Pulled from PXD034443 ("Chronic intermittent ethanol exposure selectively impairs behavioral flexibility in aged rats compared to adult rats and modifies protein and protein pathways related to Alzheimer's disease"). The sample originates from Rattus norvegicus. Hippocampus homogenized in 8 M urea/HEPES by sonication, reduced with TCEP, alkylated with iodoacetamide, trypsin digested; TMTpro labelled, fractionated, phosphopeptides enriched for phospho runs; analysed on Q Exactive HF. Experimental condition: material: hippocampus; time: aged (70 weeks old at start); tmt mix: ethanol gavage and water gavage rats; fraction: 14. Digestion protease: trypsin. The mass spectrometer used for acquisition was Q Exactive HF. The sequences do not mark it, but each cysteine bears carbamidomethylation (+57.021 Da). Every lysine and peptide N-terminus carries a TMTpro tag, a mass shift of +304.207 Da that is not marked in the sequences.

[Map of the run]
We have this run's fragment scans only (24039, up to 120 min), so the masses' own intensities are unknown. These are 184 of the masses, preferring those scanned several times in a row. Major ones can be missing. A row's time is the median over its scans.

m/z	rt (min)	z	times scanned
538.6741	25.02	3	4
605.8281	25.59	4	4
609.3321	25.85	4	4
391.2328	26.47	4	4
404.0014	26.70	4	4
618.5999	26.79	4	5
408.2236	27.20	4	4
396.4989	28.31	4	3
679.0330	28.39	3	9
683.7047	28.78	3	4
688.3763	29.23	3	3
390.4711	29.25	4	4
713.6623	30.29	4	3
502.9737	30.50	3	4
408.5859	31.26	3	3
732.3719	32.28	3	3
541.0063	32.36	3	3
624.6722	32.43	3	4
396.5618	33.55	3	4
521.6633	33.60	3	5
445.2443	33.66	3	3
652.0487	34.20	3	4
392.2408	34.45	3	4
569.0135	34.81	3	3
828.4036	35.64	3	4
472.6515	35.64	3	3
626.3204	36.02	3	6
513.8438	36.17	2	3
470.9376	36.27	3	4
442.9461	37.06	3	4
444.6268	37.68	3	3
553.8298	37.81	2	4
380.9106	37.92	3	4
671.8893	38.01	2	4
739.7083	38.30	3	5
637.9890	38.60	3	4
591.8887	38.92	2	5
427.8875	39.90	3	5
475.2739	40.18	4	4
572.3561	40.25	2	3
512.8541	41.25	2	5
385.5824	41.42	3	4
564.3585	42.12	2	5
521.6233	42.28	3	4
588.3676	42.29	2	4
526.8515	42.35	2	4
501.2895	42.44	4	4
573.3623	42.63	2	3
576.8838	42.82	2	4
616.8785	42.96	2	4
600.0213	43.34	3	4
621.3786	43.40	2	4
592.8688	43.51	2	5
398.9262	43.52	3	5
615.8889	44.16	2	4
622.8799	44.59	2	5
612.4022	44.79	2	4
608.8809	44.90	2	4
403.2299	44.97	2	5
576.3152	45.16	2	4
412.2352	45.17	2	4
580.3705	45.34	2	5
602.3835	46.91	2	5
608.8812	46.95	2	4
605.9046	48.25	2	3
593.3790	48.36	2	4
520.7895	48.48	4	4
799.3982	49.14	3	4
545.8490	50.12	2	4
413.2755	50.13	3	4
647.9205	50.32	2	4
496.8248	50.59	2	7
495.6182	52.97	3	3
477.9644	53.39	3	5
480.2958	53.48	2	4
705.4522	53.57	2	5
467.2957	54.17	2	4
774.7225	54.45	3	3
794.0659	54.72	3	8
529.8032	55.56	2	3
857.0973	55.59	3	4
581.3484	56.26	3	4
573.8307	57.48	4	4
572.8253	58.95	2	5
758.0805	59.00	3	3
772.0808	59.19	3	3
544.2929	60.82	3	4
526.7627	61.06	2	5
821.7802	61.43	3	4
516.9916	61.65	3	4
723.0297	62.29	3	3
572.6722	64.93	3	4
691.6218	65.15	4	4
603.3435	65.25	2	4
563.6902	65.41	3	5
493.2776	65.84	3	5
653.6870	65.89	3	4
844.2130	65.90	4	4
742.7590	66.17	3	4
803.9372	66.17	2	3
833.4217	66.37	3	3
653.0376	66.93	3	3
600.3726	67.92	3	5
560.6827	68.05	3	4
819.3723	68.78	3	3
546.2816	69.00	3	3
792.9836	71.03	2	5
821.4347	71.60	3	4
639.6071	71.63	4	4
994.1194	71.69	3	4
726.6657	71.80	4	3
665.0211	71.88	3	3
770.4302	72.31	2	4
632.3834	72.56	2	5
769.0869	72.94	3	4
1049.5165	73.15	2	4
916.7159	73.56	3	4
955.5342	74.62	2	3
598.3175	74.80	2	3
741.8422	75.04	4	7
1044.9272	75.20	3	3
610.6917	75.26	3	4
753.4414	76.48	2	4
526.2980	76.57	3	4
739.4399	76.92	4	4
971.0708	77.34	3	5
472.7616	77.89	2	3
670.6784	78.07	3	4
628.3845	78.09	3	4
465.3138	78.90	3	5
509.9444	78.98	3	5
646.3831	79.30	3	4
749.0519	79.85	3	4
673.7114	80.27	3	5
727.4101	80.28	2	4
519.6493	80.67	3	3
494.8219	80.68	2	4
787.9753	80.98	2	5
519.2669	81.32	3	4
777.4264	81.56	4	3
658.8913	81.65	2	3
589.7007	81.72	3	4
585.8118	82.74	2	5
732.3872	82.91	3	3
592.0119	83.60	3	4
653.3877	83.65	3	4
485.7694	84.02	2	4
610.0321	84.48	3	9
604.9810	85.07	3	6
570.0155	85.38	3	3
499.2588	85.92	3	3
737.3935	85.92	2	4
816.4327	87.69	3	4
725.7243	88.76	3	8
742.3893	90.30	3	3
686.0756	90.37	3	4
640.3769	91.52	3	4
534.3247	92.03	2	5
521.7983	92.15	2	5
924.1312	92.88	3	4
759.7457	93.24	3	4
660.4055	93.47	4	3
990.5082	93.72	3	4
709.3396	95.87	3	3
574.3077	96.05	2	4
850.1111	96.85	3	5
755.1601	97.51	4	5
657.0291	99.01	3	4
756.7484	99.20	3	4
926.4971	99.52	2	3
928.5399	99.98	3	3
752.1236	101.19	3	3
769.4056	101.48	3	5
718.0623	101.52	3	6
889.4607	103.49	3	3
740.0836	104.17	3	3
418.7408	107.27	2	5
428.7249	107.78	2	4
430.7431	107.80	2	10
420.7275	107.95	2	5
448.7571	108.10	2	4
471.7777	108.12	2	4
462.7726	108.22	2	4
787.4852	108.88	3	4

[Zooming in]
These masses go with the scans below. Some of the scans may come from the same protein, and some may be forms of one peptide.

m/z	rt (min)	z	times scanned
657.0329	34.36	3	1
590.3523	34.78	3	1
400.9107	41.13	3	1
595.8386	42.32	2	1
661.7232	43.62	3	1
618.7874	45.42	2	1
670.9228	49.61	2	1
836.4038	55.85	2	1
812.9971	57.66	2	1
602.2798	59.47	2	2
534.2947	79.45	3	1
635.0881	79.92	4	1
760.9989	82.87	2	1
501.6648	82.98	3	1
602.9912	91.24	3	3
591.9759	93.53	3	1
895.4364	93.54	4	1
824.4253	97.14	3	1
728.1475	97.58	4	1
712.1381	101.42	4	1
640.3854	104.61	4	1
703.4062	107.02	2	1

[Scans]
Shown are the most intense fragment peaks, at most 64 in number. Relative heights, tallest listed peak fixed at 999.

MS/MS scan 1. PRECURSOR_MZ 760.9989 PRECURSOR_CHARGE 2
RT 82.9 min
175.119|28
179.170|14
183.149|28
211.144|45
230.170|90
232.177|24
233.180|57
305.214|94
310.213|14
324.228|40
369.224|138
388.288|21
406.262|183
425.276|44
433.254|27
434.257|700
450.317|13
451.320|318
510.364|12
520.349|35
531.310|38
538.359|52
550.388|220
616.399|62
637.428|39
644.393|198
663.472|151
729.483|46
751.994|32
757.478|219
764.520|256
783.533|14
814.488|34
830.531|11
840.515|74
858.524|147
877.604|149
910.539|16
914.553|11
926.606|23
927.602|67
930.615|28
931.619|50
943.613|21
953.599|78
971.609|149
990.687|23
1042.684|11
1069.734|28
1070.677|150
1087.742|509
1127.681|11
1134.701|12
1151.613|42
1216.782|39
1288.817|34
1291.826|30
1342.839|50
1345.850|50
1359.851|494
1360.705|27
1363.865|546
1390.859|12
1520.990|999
What each peak is: 451.320 (y1); 550.388 (y2); 663.472 (y3); 764.520 (y4); 877.604 (y5); 990.687 (y6); 1087.742 (y7); 434.257 (b1); 531.310 (b2); 644.393 (b3); 757.478 (b4); 858.524 (b5); 971.609 (b6); 1070.677 (b7); 1069.734 (y7-H2O); 840.515 (b5-H2O); 953.599 (b6-H2O); 406.262 (a1); 616.399 (a3); 729.483 (a4); 830.531 (a5); 943.613 (a6); 1042.684 (a7); 751.994 (precursor-H2O²⁺); 1520.990 (precursor); 183.149 (internal PL-CO); 211.144 (internal PL); 324.228 (internal PLL); 425.276 (internal PLLT); 538.359 (internal PLLTL); 637.428 (internal PLLTLV); 305.214 (intact tag)
Match: EPLLTLVK [very strong]
Source protein: 26S proteasome non-ATPase regulatory subunit 2 (Psmd2, Q4FZT9)

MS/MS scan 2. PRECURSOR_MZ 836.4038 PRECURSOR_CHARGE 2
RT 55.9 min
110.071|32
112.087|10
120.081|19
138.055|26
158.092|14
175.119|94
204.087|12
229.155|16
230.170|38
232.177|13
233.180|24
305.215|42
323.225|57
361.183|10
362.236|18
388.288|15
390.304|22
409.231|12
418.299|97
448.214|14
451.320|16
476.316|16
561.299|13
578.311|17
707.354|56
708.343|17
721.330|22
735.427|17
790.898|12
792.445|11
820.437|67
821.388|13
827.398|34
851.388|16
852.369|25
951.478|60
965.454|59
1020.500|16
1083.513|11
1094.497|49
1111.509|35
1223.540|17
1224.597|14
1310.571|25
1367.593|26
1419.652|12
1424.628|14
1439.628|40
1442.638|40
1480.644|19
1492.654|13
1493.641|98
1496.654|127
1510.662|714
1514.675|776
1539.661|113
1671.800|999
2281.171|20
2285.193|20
What each peak is: 175.119 (y1); 361.183 (y3); 448.214 (y4); 561.299 (y5); 721.330 (y6); 852.369 (y7); 965.454 (y8); 1094.497 (y9); 1223.540 (y10); 1310.571 (y11); 362.236 (b1); 578.311 (b3); 707.354 (b4); 820.437 (b5); 951.478 (b6); 1111.509 (b7); 1224.597 (b8); 158.092 (y1-NH3); 792.445 (a5); 1083.513 (a7); 827.398 (precursor-H2O²⁺); 1671.800 (precursor); 112.087 (R-NH3 immonium); 305.215 (intact tag)
Match: GSEELMCLSGER [very strong]
Source protein: CUB and Sushi multiple domains 2 (Csmd2, A0ABK0LJ80)

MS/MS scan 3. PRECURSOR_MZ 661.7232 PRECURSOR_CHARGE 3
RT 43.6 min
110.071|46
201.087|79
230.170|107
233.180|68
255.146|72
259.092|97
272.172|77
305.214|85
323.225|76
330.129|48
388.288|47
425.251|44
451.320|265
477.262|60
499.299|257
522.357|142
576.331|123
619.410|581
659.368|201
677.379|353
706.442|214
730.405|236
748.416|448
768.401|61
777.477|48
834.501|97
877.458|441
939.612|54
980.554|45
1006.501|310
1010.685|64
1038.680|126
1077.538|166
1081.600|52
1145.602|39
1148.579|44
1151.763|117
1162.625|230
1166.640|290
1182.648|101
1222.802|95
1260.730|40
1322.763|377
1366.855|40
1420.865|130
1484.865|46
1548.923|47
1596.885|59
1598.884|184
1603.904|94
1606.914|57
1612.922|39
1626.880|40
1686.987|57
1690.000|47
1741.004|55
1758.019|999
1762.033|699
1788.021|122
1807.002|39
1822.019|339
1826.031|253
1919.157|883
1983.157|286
What each peak is: 272.172 (y2); 499.299 (y4); 1145.602 (y10); 939.612 (b3); 1038.680 (b4); 1151.763 (b5); 1222.802 (b6); 1484.865 (b8); 1612.922 (b9); 255.146 (y2-NH3); 768.401 (y7-CH4SO); 980.554 (y9-CH4SO); 1081.600 (y10-CH4SO); 1182.648 (y11-CH4SO); 1420.865 (b8-CH4SO); 1548.923 (b9-CH4SO); 1010.685 (a4); 1983.157 (precursor); 305.214 (intact tag)
Match: KTTVLAM(ox)DQVPR [strong]
Source protein: proton-translocating NAD(P)(+) transhydrogenase (Nnt, A0A8I6A0P0)
Probable second peptide in the scan: GDVTAEEAAGASPAK [z=3] - 451.320 (y1); 477.262 (b2); 522.357 (y2); 576.331 (b3); 619.410 (y3); 677.379 (b4); 706.442 (y4); 748.416 (b5); 777.477 (y5); 834.501 (y6); 877.458 (b6); 1006.501 (b7); 1077.538 (b8); 1148.579 (b9)

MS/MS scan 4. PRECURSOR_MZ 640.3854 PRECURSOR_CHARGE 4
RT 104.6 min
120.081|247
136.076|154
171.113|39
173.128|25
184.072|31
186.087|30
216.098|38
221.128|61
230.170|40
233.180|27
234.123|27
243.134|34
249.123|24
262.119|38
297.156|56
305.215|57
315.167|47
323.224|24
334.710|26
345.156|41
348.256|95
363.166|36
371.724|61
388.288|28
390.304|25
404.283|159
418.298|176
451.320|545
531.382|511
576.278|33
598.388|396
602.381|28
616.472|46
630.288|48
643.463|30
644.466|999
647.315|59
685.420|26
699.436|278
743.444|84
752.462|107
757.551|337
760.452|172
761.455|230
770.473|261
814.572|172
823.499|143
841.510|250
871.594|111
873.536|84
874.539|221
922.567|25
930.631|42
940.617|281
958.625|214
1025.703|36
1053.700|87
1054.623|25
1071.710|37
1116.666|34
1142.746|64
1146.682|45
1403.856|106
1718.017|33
What each peak is: 451.320 (y1); 598.388 (y2); 699.436 (y3); 770.473 (y4); 841.510 (y5); 1054.623 (y7); 418.298 (b1); 531.382 (b2); 644.466 (b3); 757.551 (b4); 814.572 (b5); 871.594 (b6); 958.625 (b7); 1071.710 (b8); 1142.746 (b9); 1403.856 (b11); 1718.017 (b14); 752.462 (y4-H2O); 823.499 (y5-H2O); 922.567 (y6-H2O); 940.617 (b7-H2O); 1053.700 (b8-H2O); 390.304 (a1); 616.472 (a3); 930.631 (a7); 171.113 (internal IG); 186.087 (internal AN); 216.098 (internal TN); 221.128 (internal FT-CO); 234.123 (internal NF-CO); 249.123 (internal FT); 262.119 (internal NF); 297.156 (internal TNV-H2O); 315.167 (internal TNV); 345.156 (internal NFT-H2O); 363.166 (internal NFT); 120.081 (F immonium); 305.215 (intact tag)
Match: ILIIGGSIANFTNVAATFK [very strong]
Source protein: ATP-citrate synthase (Acly, P16638)

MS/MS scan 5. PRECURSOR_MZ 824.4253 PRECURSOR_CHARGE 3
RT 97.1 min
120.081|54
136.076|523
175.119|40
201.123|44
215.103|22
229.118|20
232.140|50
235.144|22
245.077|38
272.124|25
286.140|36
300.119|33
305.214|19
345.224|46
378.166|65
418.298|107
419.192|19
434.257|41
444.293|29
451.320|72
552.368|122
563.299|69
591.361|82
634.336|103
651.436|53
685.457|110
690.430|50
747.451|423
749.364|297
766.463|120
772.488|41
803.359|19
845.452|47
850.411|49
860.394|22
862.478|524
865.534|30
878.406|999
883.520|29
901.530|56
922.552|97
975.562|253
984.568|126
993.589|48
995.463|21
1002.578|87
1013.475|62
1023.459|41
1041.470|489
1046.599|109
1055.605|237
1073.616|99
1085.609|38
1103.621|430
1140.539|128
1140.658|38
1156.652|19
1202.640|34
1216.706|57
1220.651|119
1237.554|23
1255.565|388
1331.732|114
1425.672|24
What each peak is: 175.119 (y1); 232.140 (y2); 345.224 (y3); 444.293 (y4); 591.361 (y5); 690.430 (y6); 747.451 (y7); 862.478 (y8); 975.562 (y9); 1046.599 (y10); 1103.621 (y11); 1216.706 (y12); 1331.732 (y13); 434.257 (b1); 563.299 (b2); 634.336 (b3); 749.364 (b4); 878.406 (b5); 1041.470 (b6); 1140.539 (b7); 1255.565 (b8); 1425.672 (b10); 845.452 (y8-NH3); 860.394 (b5-H2O); 1023.459 (b6-H2O); 1237.554 (b8-H2O); 850.411 (a5); 1013.475 (a6); 201.123 (internal DI-CO); 215.103 (internal VD); 229.118 (internal DI); 245.077 (internal DE); 272.124 (internal N(deam)GV); 286.140 (internal DIG); 378.166 (internal YVD); 419.192 (internal N(deam)GVF); 120.081 (F immonium); 136.076 (Y immonium); 305.214 (intact tag)
Match: EEADEYVDIGALN(deam)GVFVLGR [very strong]
Source protein: ATP-citrate synthase (Acly, P16638)

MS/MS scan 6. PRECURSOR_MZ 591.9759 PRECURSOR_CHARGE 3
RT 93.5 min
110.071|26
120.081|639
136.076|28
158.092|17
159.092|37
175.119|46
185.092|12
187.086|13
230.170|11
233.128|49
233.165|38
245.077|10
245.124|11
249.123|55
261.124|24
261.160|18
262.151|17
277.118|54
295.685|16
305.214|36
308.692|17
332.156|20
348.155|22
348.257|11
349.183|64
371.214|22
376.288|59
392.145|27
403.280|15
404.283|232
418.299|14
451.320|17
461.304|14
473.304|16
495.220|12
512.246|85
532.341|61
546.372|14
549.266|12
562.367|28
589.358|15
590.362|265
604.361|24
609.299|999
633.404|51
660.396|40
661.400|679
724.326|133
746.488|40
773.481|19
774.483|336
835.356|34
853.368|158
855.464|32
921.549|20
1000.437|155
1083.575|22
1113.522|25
What each peak is: 175.119 (y1); 262.151 (y2); 349.183 (y3); 512.246 (y4); 609.299 (y5); 724.326 (y6); 853.368 (y7); 1000.437 (y8); 1113.522 (y9); 404.283 (b1); 590.362 (b2); 661.400 (b3); 774.483 (b4); 921.549 (b5); 158.092 (y1-NH3); 245.124 (y2-NH3); 332.156 (y3-NH3); 495.220 (y4-NH3); 835.356 (y7-H2O); 376.288 (a1); 562.367 (a2); 633.404 (a3); 746.488 (a4); 233.128 (internal PY-CO); 233.165 (internal LF-CO); 245.077 (internal ED); 249.123 (internal FE-CO); 261.124 (internal PY); 261.160 (internal LF); 277.118 (internal FE); 348.155 (internal PYS); 392.145 (internal FED); 120.081 (F immonium); 136.076 (Y immonium); 159.092 (W immonium); 305.214 (intact tag)
Match: VWALFEDPYSSR [very strong]
Source protein: Voltage-gated potassium channel KCNC3 (Kcnc3, Q01956)

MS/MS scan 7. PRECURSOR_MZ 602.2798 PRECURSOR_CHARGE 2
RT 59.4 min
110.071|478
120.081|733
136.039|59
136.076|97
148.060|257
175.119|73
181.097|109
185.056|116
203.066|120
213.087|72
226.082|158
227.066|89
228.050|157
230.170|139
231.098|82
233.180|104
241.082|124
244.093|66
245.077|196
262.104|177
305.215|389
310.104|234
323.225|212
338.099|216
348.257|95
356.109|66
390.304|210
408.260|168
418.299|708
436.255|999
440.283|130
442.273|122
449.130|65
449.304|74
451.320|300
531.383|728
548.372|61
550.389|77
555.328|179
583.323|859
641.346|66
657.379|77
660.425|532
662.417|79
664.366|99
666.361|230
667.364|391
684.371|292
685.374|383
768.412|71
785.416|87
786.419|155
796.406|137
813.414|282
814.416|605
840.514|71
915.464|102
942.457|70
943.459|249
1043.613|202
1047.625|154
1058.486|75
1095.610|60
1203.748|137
What each peak is: 148.060 (y1); 262.104 (y2); 436.255 (b1); 583.323 (b2); 684.371 (b3); 813.414 (b4); 942.457 (b5); 244.093 (y2-H2O); 245.077 (y2-NH3); 666.361 (b3-H2O); 408.260 (a1); 555.328 (a2); 785.416 (a4); 120.081 (F immonium); 305.215 (intact tag)
Match: MFTEENE [very strong]
Source protein: Geranylgeranyl pyrophosphate synthase (Ggps1, Q6F596)

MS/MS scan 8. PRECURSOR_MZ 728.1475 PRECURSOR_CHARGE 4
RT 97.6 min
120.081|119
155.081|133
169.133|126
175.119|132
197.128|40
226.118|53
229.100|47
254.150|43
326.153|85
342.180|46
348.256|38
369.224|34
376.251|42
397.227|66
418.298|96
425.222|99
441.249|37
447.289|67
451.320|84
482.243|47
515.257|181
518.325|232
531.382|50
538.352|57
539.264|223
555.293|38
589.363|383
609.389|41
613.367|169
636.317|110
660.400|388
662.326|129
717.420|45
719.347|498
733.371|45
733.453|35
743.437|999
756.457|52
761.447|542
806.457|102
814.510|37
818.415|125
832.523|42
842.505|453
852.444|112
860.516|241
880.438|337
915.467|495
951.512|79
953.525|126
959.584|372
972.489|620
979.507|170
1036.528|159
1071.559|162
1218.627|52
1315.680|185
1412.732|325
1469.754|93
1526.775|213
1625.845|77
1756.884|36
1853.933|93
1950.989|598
What each peak is: 175.119 (y1); 515.257 (y5); 662.326 (y6); 719.347 (y7); 818.415 (y8); 915.467 (y9); 972.489 (y10); 1071.559 (y11); 1218.627 (y12); 1315.680 (y13); 1412.732 (y14); 1469.754 (y15); 1526.775 (y16); 1625.845 (y17); 1756.884 (y18); 1853.933 (y19); 1950.989 (y20); 376.251 (b1); 447.289 (b2); 518.325 (b3); 589.363 (b4); 660.400 (b5); 761.447 (b6); 860.516 (b7); 959.584 (b8); 743.437 (b6-H2O); 842.505 (b7-H2O); 348.256 (a1); 733.453 (a6); 832.523 (a7); 155.081 (internal GP); 169.133 (internal VP-CO); 197.128 (internal VP); 226.118 (internal GPA); 229.100 (internal PM); 254.150 (internal VGP); 326.153 (internal PPM); 342.180 (internal PPF); 425.222 (internal VPPM); 441.249 (internal PPFV); 482.243 (internal PPMVG); 539.264 (internal PPMVGG); 555.293 (internal PVGFGP); 120.081 (F immonium)
Match: AAAAATVVPPMVGGPPFVGPVGFGPADR [very strong]
Source protein: RNA-binding protein 42 (Rbm42, Q6AXT7)

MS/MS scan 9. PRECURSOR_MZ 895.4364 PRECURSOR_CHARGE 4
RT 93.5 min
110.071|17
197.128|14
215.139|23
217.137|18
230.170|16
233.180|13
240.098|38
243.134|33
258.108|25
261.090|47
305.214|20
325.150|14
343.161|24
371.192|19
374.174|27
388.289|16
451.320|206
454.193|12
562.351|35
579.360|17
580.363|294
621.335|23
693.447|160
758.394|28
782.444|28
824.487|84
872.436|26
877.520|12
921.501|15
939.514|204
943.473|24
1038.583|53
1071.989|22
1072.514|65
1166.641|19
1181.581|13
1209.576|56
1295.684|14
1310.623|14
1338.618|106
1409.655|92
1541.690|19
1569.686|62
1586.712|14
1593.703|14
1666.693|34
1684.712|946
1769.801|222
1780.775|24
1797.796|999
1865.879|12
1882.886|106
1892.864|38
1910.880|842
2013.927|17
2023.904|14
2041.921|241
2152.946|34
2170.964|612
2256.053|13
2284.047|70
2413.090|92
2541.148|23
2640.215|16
What each peak is: 451.320 (y1); 580.363 (y2); 693.447 (y3); 824.487 (y4); 939.514 (y5); 1038.583 (y6); 1166.641 (y7); 1295.684 (y8); 621.335 (b3); 758.394 (b4); 872.436 (b5); 943.473 (b6); 1072.514 (b7); 1209.576 (b8); 1338.618 (b9); 1409.655 (b10); 1569.686 (b11); 1684.712 (b12); 1797.796 (b13); 1910.880 (b14); 2041.921 (b15); 2170.964 (b16); 2284.047 (b17); 2413.090 (b18); 2541.148 (b19); 2640.215 (b20); 562.351 (y2-H2O); 921.501 (y5-H2O); 1666.693 (b12-H2O); 1780.775 (b13-NH3); 1892.864 (b14-H2O); 2023.904 (b15-H2O); 2152.946 (b16-H2O); 1181.581 (a8); 1310.623 (a9); 1541.690 (a11); 1769.801 (a13); 1882.886 (a14); 2013.927 (a15); 2256.053 (a17); 215.139 (internal EI-CO); 240.098 (internal EQ-H2O); 243.134 (internal EI); 258.108 (internal EQ); 261.090 (internal ME); 343.161 (internal QVD); 371.192 (internal IEQ); 374.174 (internal LME); 110.071 (H immonium); 305.214 (intact tag)
Match: NMAHNAEHEACDLLMEIEQVDMLEK [very strong]
Source protein: 26S proteasome non-ATPase regulatory subunit 2 (Psmd2, Q4FZT9)

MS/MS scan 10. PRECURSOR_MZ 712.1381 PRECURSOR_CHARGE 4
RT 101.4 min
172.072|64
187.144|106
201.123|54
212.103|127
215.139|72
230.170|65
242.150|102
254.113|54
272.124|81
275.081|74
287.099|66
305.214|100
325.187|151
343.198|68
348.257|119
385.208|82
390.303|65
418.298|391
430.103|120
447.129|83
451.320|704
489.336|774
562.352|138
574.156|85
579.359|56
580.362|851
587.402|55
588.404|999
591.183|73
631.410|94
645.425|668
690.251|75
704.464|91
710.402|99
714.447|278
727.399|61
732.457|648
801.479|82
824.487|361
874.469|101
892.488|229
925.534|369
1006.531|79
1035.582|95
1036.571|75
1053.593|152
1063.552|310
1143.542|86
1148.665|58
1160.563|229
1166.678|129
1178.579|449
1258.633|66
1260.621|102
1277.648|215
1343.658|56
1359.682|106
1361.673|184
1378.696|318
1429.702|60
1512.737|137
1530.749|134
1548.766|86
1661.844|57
What each peak is: 451.320 (y1); 580.362 (y2); 824.487 (y4); 925.534 (y5); 1053.593 (y6); 1166.678 (y7); 418.298 (b1); 489.336 (b2); 588.404 (b3); 645.425 (b4); 732.457 (b5); 892.488 (b6); 1006.531 (b7); 1063.552 (b8); 1178.579 (b9); 1277.648 (b10); 1378.696 (b11); 562.352 (y2-H2O); 1035.582 (y6-H2O); 1036.571 (y6-NH3); 1148.665 (y7-H2O); 714.447 (b5-H2O); 1160.563 (b9-H2O); 1260.621 (b10-NH3); 1361.673 (b11-NH3); 1548.766 (b13-H2O); 1661.844 (b14-H2O); 390.303 (a1); 704.464 (a5); 172.072 (internal NG); 187.144 (internal TI-CO); 201.123 (internal VT); 215.139 (internal TI); 242.150 (internal LQ); 272.124 (internal GDV); 275.081 (internal CN); 287.099 (internal NGD); 325.187 (internal LQT-H2O); 343.198 (internal LQT); 447.129 (internal CNGD); 305.214 (intact tag)
Match: IAVGSCNGDVTSTILQTIMEK [very strong]
Source protein: 26S proteasome non-ATPase regulatory subunit 2 (Psmd2, Q4FZT9)

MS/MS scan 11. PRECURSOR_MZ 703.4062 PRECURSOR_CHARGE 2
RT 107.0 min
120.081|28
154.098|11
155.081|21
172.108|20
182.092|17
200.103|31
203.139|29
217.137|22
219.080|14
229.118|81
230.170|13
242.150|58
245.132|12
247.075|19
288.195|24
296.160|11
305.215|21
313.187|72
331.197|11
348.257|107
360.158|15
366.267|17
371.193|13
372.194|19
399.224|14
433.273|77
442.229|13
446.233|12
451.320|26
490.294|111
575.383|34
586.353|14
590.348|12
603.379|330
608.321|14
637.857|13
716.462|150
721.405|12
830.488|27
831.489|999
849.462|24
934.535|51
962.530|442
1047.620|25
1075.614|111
What each peak is: 203.139 (y2); 331.197 (y3); 433.273 (b1); 490.294 (b2); 603.379 (b3); 716.462 (b4); 831.489 (b5); 962.530 (b6); 1075.614 (b7); 313.187 (y3-H2O); 586.353 (b3-NH3); 575.383 (a3); 934.535 (a6); 1047.620 (a7); 172.108 (internal QA-CO); 200.103 (internal QA); 217.137 (internal ML-CO); 219.080 (internal DM-CO); 229.118 (internal LD); 242.150 (internal LQ); 245.132 (internal ML); 247.075 (internal DM); 360.158 (internal LDM); 399.224 (internal GLLD); 305.215 (intact tag)
Match: QGLLDMLQAL [very strong]
Source protein: Transportin 3 (Tnpo3, D4AAM0)

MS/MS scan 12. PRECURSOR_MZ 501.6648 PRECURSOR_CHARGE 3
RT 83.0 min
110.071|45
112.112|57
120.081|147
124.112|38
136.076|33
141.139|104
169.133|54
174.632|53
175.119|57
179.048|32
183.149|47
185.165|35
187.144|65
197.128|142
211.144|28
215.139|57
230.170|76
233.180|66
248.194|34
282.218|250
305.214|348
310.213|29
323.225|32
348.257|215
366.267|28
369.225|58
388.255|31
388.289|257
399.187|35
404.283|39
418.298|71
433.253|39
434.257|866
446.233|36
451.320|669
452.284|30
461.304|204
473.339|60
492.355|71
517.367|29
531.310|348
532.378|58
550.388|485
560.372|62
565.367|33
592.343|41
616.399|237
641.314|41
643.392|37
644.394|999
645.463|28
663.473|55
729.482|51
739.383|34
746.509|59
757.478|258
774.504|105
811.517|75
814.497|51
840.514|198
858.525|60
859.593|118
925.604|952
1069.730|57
Relative to scan 1, the neutral mass is about 18.01 Da lighter. Shared peaks include that scan's b1, b2, b3, b4, y1, y2 and y3. Moved by the same mass: scan 1's b5 to 840.514, y4 to 746.509, y5 to 859.593, y7 to 1069.730.
What each peak is: 451.320 (y1); 550.388 (y2); 663.473 (y3); 746.509 (y4); 859.593 (y5); 1069.730 (y7); 434.257 (b1); 531.310 (b2); 644.394 (b3); 757.478 (b4); 840.514 (b5); 532.378 (y2-H2O); 645.463 (y3-H2O); 729.482 (y4-NH3); 616.399 (a3); 169.133 (internal LT(-h2o)-CO); 183.149 (internal PL-CO); 197.128 (internal LT(-h2o)); 211.144 (internal PL); 310.213 (internal LLT(-h2o)); 305.214 (intact tag)
Match: EPLLT(-h2o)LVK [moderate]
Source protein: 26S proteasome non-ATPase regulatory subunit 2 (Psmd2, Q4FZT9), if the peptide is right

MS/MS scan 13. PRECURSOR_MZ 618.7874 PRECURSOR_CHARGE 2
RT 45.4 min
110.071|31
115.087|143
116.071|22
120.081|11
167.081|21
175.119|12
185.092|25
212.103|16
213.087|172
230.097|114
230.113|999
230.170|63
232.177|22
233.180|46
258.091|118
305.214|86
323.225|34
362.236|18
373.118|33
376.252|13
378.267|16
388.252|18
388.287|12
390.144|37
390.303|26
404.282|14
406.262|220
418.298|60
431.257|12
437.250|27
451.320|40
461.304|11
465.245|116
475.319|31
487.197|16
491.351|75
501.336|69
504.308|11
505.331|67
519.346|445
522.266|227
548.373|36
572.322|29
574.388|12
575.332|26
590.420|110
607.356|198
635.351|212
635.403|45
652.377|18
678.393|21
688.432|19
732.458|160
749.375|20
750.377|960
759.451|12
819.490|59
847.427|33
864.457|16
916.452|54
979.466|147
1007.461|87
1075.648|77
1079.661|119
What each peak is: 230.113 (y2); 390.144 (y3); 487.197 (y4); 465.245 (b1); 522.266 (b2); 635.351 (b3); 750.377 (b4); 847.427 (b5); 1007.461 (b6); 212.103 (y2-H2O); 213.087 (y2-NH3); 373.118 (y3-NH3); 437.250 (a1); 607.356 (a3); 979.466 (a6); 230.097 (internal PC-CO); 258.091 (internal PC); 305.214 (intact tag)
Match: CGIDPCPN [very strong]
Source protein: Gap junction protein (Gjb6, A6KHB2)

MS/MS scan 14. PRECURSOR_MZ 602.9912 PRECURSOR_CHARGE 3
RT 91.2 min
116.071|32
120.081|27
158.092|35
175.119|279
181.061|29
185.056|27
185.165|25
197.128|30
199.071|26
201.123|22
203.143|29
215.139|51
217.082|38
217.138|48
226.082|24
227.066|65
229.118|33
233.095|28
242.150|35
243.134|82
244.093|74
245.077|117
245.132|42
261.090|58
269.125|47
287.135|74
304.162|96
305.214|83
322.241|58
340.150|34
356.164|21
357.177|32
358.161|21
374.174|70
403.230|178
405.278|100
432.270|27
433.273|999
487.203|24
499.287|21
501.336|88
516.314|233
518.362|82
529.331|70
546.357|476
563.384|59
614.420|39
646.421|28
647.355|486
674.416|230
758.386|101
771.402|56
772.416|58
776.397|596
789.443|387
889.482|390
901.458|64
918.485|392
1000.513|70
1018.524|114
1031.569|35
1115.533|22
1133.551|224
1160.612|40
What each peak is: 175.119 (y1); 304.162 (y2); 403.230 (y3); 516.314 (y4); 647.355 (y5); 776.397 (y6); 889.482 (y7); 1018.524 (y8); 1133.551 (y9); 433.273 (b1); 546.357 (b2); 674.416 (b3); 789.443 (b4); 918.485 (b5); 1031.569 (b6); 1160.612 (b7); 158.092 (y1-NH3); 287.135 (y2-NH3); 499.287 (y4-NH3); 758.386 (y6-H2O); 1000.513 (y8-H2O); 1115.533 (y9-H2O); 529.331 (b2-NH3); 772.416 (b4-NH3); 901.458 (b5-NH3); 405.278 (a1); 518.362 (a2); 646.421 (a3); 201.123 (internal VE-CO); 215.139 (internal EL-CO); 217.082 (internal DE-CO); 217.138 (internal ML-CO); 227.066 (internal DE-H2O); 229.118 (internal VE); 233.095 (internal EM-CO); 242.150 (internal LQ); 243.134 (internal EL); 244.093 (internal QD); 245.077 (internal DE); 245.132 (internal ML); 261.090 (internal EM); 340.150 (internal DEL-H2O); 356.164 (internal LEM-H2O); 357.177 (internal LQD); 358.161 (internal DEL); 374.174 (internal LEM); 487.203 (internal DELE); 305.214 (intact tag)
Match: QLQDELEMLVER [very strong]
Source protein: 26S proteasome non-ATPase regulatory subunit 2 (Psmd2, Q4FZT9)

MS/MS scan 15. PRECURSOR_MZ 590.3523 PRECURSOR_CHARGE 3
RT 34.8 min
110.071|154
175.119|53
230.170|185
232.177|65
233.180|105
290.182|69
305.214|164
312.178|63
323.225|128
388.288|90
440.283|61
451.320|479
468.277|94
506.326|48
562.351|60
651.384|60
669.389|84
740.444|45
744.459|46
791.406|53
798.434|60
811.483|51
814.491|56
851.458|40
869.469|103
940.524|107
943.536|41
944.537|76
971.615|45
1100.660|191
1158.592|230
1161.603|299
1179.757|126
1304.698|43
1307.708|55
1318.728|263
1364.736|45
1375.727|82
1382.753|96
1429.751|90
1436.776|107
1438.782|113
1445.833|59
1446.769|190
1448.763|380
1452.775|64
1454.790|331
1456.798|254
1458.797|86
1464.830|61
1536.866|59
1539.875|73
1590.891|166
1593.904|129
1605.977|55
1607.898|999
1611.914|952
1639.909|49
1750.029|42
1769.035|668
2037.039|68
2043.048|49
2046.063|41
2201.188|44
What each peak is: 451.320 (y1); 798.434 (y4); 869.469 (y5); 651.384 (y6²⁺); 468.277 (b1); 971.615 (b3); 1318.728 (b6); 851.458 (y5-H2O); 440.283 (a1); 1769.035 (precursor); 305.214 (intact tag)
Match: YKAMESK [weak] or YKAEMSK [very weak]
Source protein: Kinesin-like protein KIF3C (Kif3c, O55165), if the peptide is right

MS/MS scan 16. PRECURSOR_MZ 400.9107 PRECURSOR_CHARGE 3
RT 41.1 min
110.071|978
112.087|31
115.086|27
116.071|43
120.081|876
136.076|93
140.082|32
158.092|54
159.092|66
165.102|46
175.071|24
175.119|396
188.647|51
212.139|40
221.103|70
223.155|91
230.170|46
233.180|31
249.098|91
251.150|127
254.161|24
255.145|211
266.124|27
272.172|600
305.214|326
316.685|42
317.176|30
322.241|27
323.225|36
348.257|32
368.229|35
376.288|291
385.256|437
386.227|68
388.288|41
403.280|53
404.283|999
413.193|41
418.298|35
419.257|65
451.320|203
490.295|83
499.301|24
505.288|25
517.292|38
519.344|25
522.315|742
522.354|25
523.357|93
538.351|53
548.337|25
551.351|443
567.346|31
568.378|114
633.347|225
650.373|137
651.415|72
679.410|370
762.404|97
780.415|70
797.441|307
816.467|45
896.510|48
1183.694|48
What each peak is: 175.119 (y1); 272.172 (y2); 385.256 (y3); 522.315 (y4); 650.373 (y5); 797.441 (y6); 404.283 (b1); 551.351 (b2); 679.410 (b3); 816.467 (b4); 158.092 (y1-NH3); 254.161 (y2-H2O); 255.145 (y2-NH3); 368.229 (y3-NH3); 505.288 (y4-NH3); 633.347 (y5-NH3); 317.176 (y5-NH3²⁺); 780.415 (y6-NH3); 376.288 (a1); 523.357 (a2); 651.415 (a3); 223.155 (internal HL-CO); 251.150 (internal HL); 266.124 (internal QH); 413.193 (internal FQH); 110.071 (H immonium); 112.087 (R-NH3 immonium); 120.081 (F immonium); 305.214 (intact tag)
Match: VFQHLPR [very strong]
Source protein: TLR4 interactor with leucine rich repeats (Tril, Q496Z2)

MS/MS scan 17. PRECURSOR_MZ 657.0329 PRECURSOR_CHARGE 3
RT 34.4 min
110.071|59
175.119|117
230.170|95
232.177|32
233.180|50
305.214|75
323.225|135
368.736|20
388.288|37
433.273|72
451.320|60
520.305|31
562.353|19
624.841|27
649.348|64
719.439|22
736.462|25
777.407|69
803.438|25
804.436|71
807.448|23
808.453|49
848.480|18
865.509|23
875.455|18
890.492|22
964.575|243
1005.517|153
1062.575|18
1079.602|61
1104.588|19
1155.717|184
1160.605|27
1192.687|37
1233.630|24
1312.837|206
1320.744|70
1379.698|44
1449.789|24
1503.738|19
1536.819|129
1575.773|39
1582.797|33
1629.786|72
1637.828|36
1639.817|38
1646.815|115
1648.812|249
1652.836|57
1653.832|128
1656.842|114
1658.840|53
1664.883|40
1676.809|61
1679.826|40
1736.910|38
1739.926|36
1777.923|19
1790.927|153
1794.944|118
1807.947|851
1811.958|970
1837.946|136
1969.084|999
What each peak is: 175.119 (y1); 736.462 (y3); 368.736 (y3²⁺); 865.509 (y4); 964.575 (y5); 1079.602 (y6); 1192.687 (y7); 1320.744 (y8); 1449.789 (y9); 1536.819 (y10); 433.273 (b1); 520.305 (b2); 649.348 (b3); 777.407 (b4); 890.492 (b5); 1005.517 (b6); 1104.588 (b7); 1233.630 (b8); 719.439 (y3-NH3); 848.480 (y4-NH3); 1062.575 (y6-NH3); 1969.084 (precursor); 305.214 (intact tag)
Match: QSEQLDVEKER [very strong]
Source protein: GRIP and coiled-coil domain-containing protein 2 (Gcc2, D3ZZL9)

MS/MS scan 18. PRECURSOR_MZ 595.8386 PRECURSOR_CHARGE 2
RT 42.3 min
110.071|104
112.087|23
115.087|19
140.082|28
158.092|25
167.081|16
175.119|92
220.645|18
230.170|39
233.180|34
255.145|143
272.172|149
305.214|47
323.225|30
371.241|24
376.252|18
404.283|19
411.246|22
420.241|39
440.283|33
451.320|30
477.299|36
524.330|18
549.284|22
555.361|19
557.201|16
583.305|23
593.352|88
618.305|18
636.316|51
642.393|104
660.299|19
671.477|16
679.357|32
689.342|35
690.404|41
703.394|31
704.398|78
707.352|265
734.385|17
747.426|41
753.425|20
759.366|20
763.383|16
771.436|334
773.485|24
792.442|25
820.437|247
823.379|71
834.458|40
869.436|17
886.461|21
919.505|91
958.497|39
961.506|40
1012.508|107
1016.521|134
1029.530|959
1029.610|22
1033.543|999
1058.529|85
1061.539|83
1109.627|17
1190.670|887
What each peak is: 175.119 (y1); 272.172 (y2); 371.241 (y3); 555.361 (y5); 642.393 (y6); 771.436 (y7); 420.241 (b1); 549.284 (b2); 636.316 (b3); 707.352 (b4); 820.437 (b5); 919.505 (b6); 158.092 (y1-NH3); 255.145 (y2-NH3); 753.425 (y7-H2O); 618.305 (b3-H2O); 689.342 (b4-H2O); 679.357 (a4); 792.442 (a5); 1190.670 (precursor); 112.087 (R-NH3 immonium); 305.214 (intact tag)
Match: DESALVPR [very strong]
Source protein: Disks large-associated protein 1 (Dlgap1, P97836)

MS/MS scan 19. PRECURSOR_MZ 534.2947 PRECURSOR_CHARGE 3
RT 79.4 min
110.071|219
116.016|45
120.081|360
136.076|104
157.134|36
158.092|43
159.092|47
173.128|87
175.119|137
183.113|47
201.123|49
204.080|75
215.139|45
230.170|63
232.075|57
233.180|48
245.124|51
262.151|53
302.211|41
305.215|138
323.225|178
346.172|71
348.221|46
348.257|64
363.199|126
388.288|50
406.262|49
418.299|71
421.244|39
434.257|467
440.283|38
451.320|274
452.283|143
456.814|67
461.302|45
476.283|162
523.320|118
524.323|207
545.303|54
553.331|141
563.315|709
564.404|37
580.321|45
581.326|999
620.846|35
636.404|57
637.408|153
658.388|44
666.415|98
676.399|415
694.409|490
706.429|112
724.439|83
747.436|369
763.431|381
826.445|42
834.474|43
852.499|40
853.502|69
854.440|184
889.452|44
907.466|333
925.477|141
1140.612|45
What each peak is: 175.119 (y1); 262.151 (y2); 363.199 (y3); 476.283 (y4); 563.315 (y5); 676.399 (y6); 747.436 (y7); 907.466 (y8); 434.257 (b1); 581.326 (b2); 694.409 (b3); 854.440 (b4); 925.477 (b5); 158.092 (y1-NH3); 245.124 (y2-NH3); 346.172 (y3-NH3); 545.303 (y5-H2O); 658.388 (y6-H2O); 889.452 (y8-H2O); 406.262 (a1); 553.331 (a2); 666.415 (a3); 826.445 (a4); 173.128 (internal LS-CO); 183.113 (internal LS-H2O); 201.123 (internal LS); 204.080 (internal CA-CO); 215.139 (internal IT); 232.075 (internal CA); 120.081 (F immonium); 305.215 (intact tag)
Match: EFICALSITSR [very strong]
Source protein: Visinin-like protein 1 (Vsnl1, P62762)

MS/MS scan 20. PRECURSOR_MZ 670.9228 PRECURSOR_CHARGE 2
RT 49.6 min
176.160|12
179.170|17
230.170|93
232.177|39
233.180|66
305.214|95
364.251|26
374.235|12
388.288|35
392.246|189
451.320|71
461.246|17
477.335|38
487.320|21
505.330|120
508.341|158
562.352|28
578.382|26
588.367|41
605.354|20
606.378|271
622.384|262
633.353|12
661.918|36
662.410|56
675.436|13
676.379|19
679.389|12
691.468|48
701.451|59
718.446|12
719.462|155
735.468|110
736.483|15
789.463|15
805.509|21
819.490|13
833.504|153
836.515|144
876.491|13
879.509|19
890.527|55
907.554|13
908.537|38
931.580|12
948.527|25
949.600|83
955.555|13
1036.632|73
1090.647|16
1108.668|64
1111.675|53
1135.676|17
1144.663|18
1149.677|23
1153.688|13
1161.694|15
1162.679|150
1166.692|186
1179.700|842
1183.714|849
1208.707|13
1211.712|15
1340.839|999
What each peak is: 451.320 (y1); 508.341 (y2); 622.384 (y3); 735.468 (y4); 836.515 (y5); 949.600 (y6); 392.246 (b1); 505.330 (b2); 606.378 (b3); 719.462 (b4); 833.504 (b5); 890.527 (b6); 605.354 (y3-NH3); 718.446 (y4-NH3); 819.490 (y5-NH3); 487.320 (b2-H2O); 588.367 (b3-H2O); 701.451 (b4-H2O); 364.251 (a1); 477.335 (a2); 578.382 (a3); 691.468 (a4); 805.509 (a5); 661.918 (precursor-H2O²⁺); 662.410 (precursor-NH3²⁺); 1340.839 (precursor); 305.214 (intact tag)
Match: SLTINGK [very strong]
Source protein: a variant or close relative of DnaJ homolog subfamily B member 6 (Dnajb6, Q6AYU3)

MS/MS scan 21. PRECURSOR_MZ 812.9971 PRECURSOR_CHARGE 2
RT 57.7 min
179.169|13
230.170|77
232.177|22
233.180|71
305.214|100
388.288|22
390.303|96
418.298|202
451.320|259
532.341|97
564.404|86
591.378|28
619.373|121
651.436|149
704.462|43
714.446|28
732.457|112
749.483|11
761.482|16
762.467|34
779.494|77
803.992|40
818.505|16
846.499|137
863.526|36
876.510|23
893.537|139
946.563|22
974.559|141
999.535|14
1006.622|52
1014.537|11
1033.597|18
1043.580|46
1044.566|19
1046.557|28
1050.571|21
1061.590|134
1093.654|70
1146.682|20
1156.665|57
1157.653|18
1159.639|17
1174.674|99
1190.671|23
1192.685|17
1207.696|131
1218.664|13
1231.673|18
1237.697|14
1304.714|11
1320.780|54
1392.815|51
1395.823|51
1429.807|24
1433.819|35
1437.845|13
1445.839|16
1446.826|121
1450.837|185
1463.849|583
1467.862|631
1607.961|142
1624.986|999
What each peak is: 451.320 (y1); 564.404 (y2); 651.436 (y3); 779.494 (y4); 893.537 (y5); 1006.622 (y6); 1093.654 (y7); 1207.696 (y8); 418.298 (b1); 532.341 (b2); 619.373 (b3); 732.457 (b4); 846.499 (b5); 974.559 (b6); 1061.590 (b7); 1174.674 (b8); 761.482 (y4-H2O); 762.467 (y4-NH3); 876.510 (y5-NH3); 1190.671 (y8-NH3); 714.446 (b4-H2O); 1043.580 (b7-H2O); 1044.566 (b7-NH3); 1156.665 (b8-H2O); 1157.653 (b8-NH3); 390.303 (a1); 591.378 (a3); 704.462 (a4); 818.505 (a5); 946.563 (a6); 1033.597 (a7); 1146.682 (a8); 803.992 (precursor-H2O²⁺); 1624.986 (precursor); 305.214 (intact tag)
Match: INSLNQSIK [very strong]
Source protein: Armadillo repeat-containing protein 10 (Armc10, B1WBW4)

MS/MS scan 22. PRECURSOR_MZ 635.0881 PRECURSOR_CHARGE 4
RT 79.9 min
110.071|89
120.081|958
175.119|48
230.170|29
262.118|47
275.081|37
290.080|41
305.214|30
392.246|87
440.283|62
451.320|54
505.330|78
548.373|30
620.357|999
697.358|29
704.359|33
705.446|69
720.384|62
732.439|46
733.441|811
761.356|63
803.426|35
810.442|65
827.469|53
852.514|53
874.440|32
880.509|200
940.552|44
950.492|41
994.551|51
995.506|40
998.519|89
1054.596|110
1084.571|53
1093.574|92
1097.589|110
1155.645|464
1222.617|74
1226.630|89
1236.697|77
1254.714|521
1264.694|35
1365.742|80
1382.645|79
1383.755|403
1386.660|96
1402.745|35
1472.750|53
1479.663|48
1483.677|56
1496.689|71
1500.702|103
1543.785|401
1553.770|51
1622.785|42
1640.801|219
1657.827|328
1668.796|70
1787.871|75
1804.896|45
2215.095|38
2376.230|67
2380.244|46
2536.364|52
What each peak is: none
Match: no confident match

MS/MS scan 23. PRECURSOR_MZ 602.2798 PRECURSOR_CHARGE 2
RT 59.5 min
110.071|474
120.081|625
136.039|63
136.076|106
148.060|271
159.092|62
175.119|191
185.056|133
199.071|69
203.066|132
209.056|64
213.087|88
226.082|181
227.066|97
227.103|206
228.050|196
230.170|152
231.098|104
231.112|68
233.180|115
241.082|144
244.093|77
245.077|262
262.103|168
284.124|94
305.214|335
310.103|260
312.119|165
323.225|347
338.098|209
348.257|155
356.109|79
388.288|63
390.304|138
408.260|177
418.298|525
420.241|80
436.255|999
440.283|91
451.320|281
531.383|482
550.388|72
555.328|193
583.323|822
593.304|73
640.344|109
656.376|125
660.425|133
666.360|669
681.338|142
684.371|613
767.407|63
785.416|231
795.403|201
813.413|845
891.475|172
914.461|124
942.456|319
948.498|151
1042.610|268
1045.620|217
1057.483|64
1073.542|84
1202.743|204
The same precursor as scan 7 and at about the same time. Recurring here: that scan's b1, b2, b3, b4, b5, y1 and y2.
What each peak is: 148.060 (y1); 262.103 (y2); 436.255 (b1); 583.323 (b2); 684.371 (b3); 813.413 (b4); 942.456 (b5); 244.093 (y2-H2O); 245.077 (y2-NH3); 666.360 (b3-H2O); 795.403 (b4-H2O); 408.260 (a1); 555.328 (a2); 656.376 (a3); 785.416 (a4); 914.461 (a5); 213.087 (internal TE-H2O); 231.098 (internal TE); 120.081 (F immonium); 305.214 (intact tag)
Match: MFTEENE [very strong]
Source protein: Geranylgeranyl pyrophosphate synthase (Ggps1, Q6F596)

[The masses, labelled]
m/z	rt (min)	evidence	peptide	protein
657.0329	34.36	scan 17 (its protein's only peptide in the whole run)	QSEQLDVEKER	Gcc2 (rests on one peptide)
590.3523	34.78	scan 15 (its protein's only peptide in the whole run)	YKAMESK (only a guess)	Kif3c, if the peptide is right (rests on one peptide)
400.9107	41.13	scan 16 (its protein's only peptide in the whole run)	VFQHLPR	Tril (rests on one peptide)
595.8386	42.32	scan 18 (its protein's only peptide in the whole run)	DESALVPR	Dlgap1 (rests on one peptide)
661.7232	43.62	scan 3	KTTVLAM(ox)DQVPR	Nnt
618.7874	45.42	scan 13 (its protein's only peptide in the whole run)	CGIDPCPN	Gjb6 (rests on one peptide)
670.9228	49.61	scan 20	SLTINGK	a variant or close relative of Dnajb6
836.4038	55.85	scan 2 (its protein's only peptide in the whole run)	GSEELMCLSGER	Csmd2 (rests on one peptide)
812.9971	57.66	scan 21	INSLNQSIK	Armc10
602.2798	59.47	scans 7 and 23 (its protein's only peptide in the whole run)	MFTEENE	Ggps1 (rests on one peptide)
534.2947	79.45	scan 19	EFICALSITSR	Vsnl1
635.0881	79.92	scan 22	unassigned	-
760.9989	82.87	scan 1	EPLLTLVK	Psmd2
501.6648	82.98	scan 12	EPLLT(-h2o)LVK (uncertain)	Psmd2, if the peptide is right
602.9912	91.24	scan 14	QLQDELEMLVER	Psmd2
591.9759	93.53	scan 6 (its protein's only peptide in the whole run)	VWALFEDPYSSR	Kcnc3 (rests on one peptide)
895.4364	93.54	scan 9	NMAHNAEHEACDLLMEIEQVDMLEK	Psmd2
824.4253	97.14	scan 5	EEADEYVDIGALN(deam)GVFVLGR	Acly
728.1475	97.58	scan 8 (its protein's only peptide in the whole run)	AAAAATVVPPMVGGPPFVGPVGFGPADR	Rbm42 (rests on one peptide)
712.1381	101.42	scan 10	IAVGSCNGDVTSTILQTIMEK	Psmd2
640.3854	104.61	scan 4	ILIIGGSIANFTNVAATFK	Acly
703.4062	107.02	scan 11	QGLLDMLQAL	Tnpo3

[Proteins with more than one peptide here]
- Scans 1, 9, 10 and 14: 4 peptides of 26S proteasome non-ATPase regulatory subunit 2 (Psmd2, Q4FZT9). These scans cover residues 51-62, 182-189, 195-219 and 525-545 of its 908 residues. Scan 12 may belong here too.
- Scans 4 and 5: 2 peptides of ATP-citrate synthase (Acly, P16638). These scans cover residues 337-355 and 1045-1064 of its 1100 residues.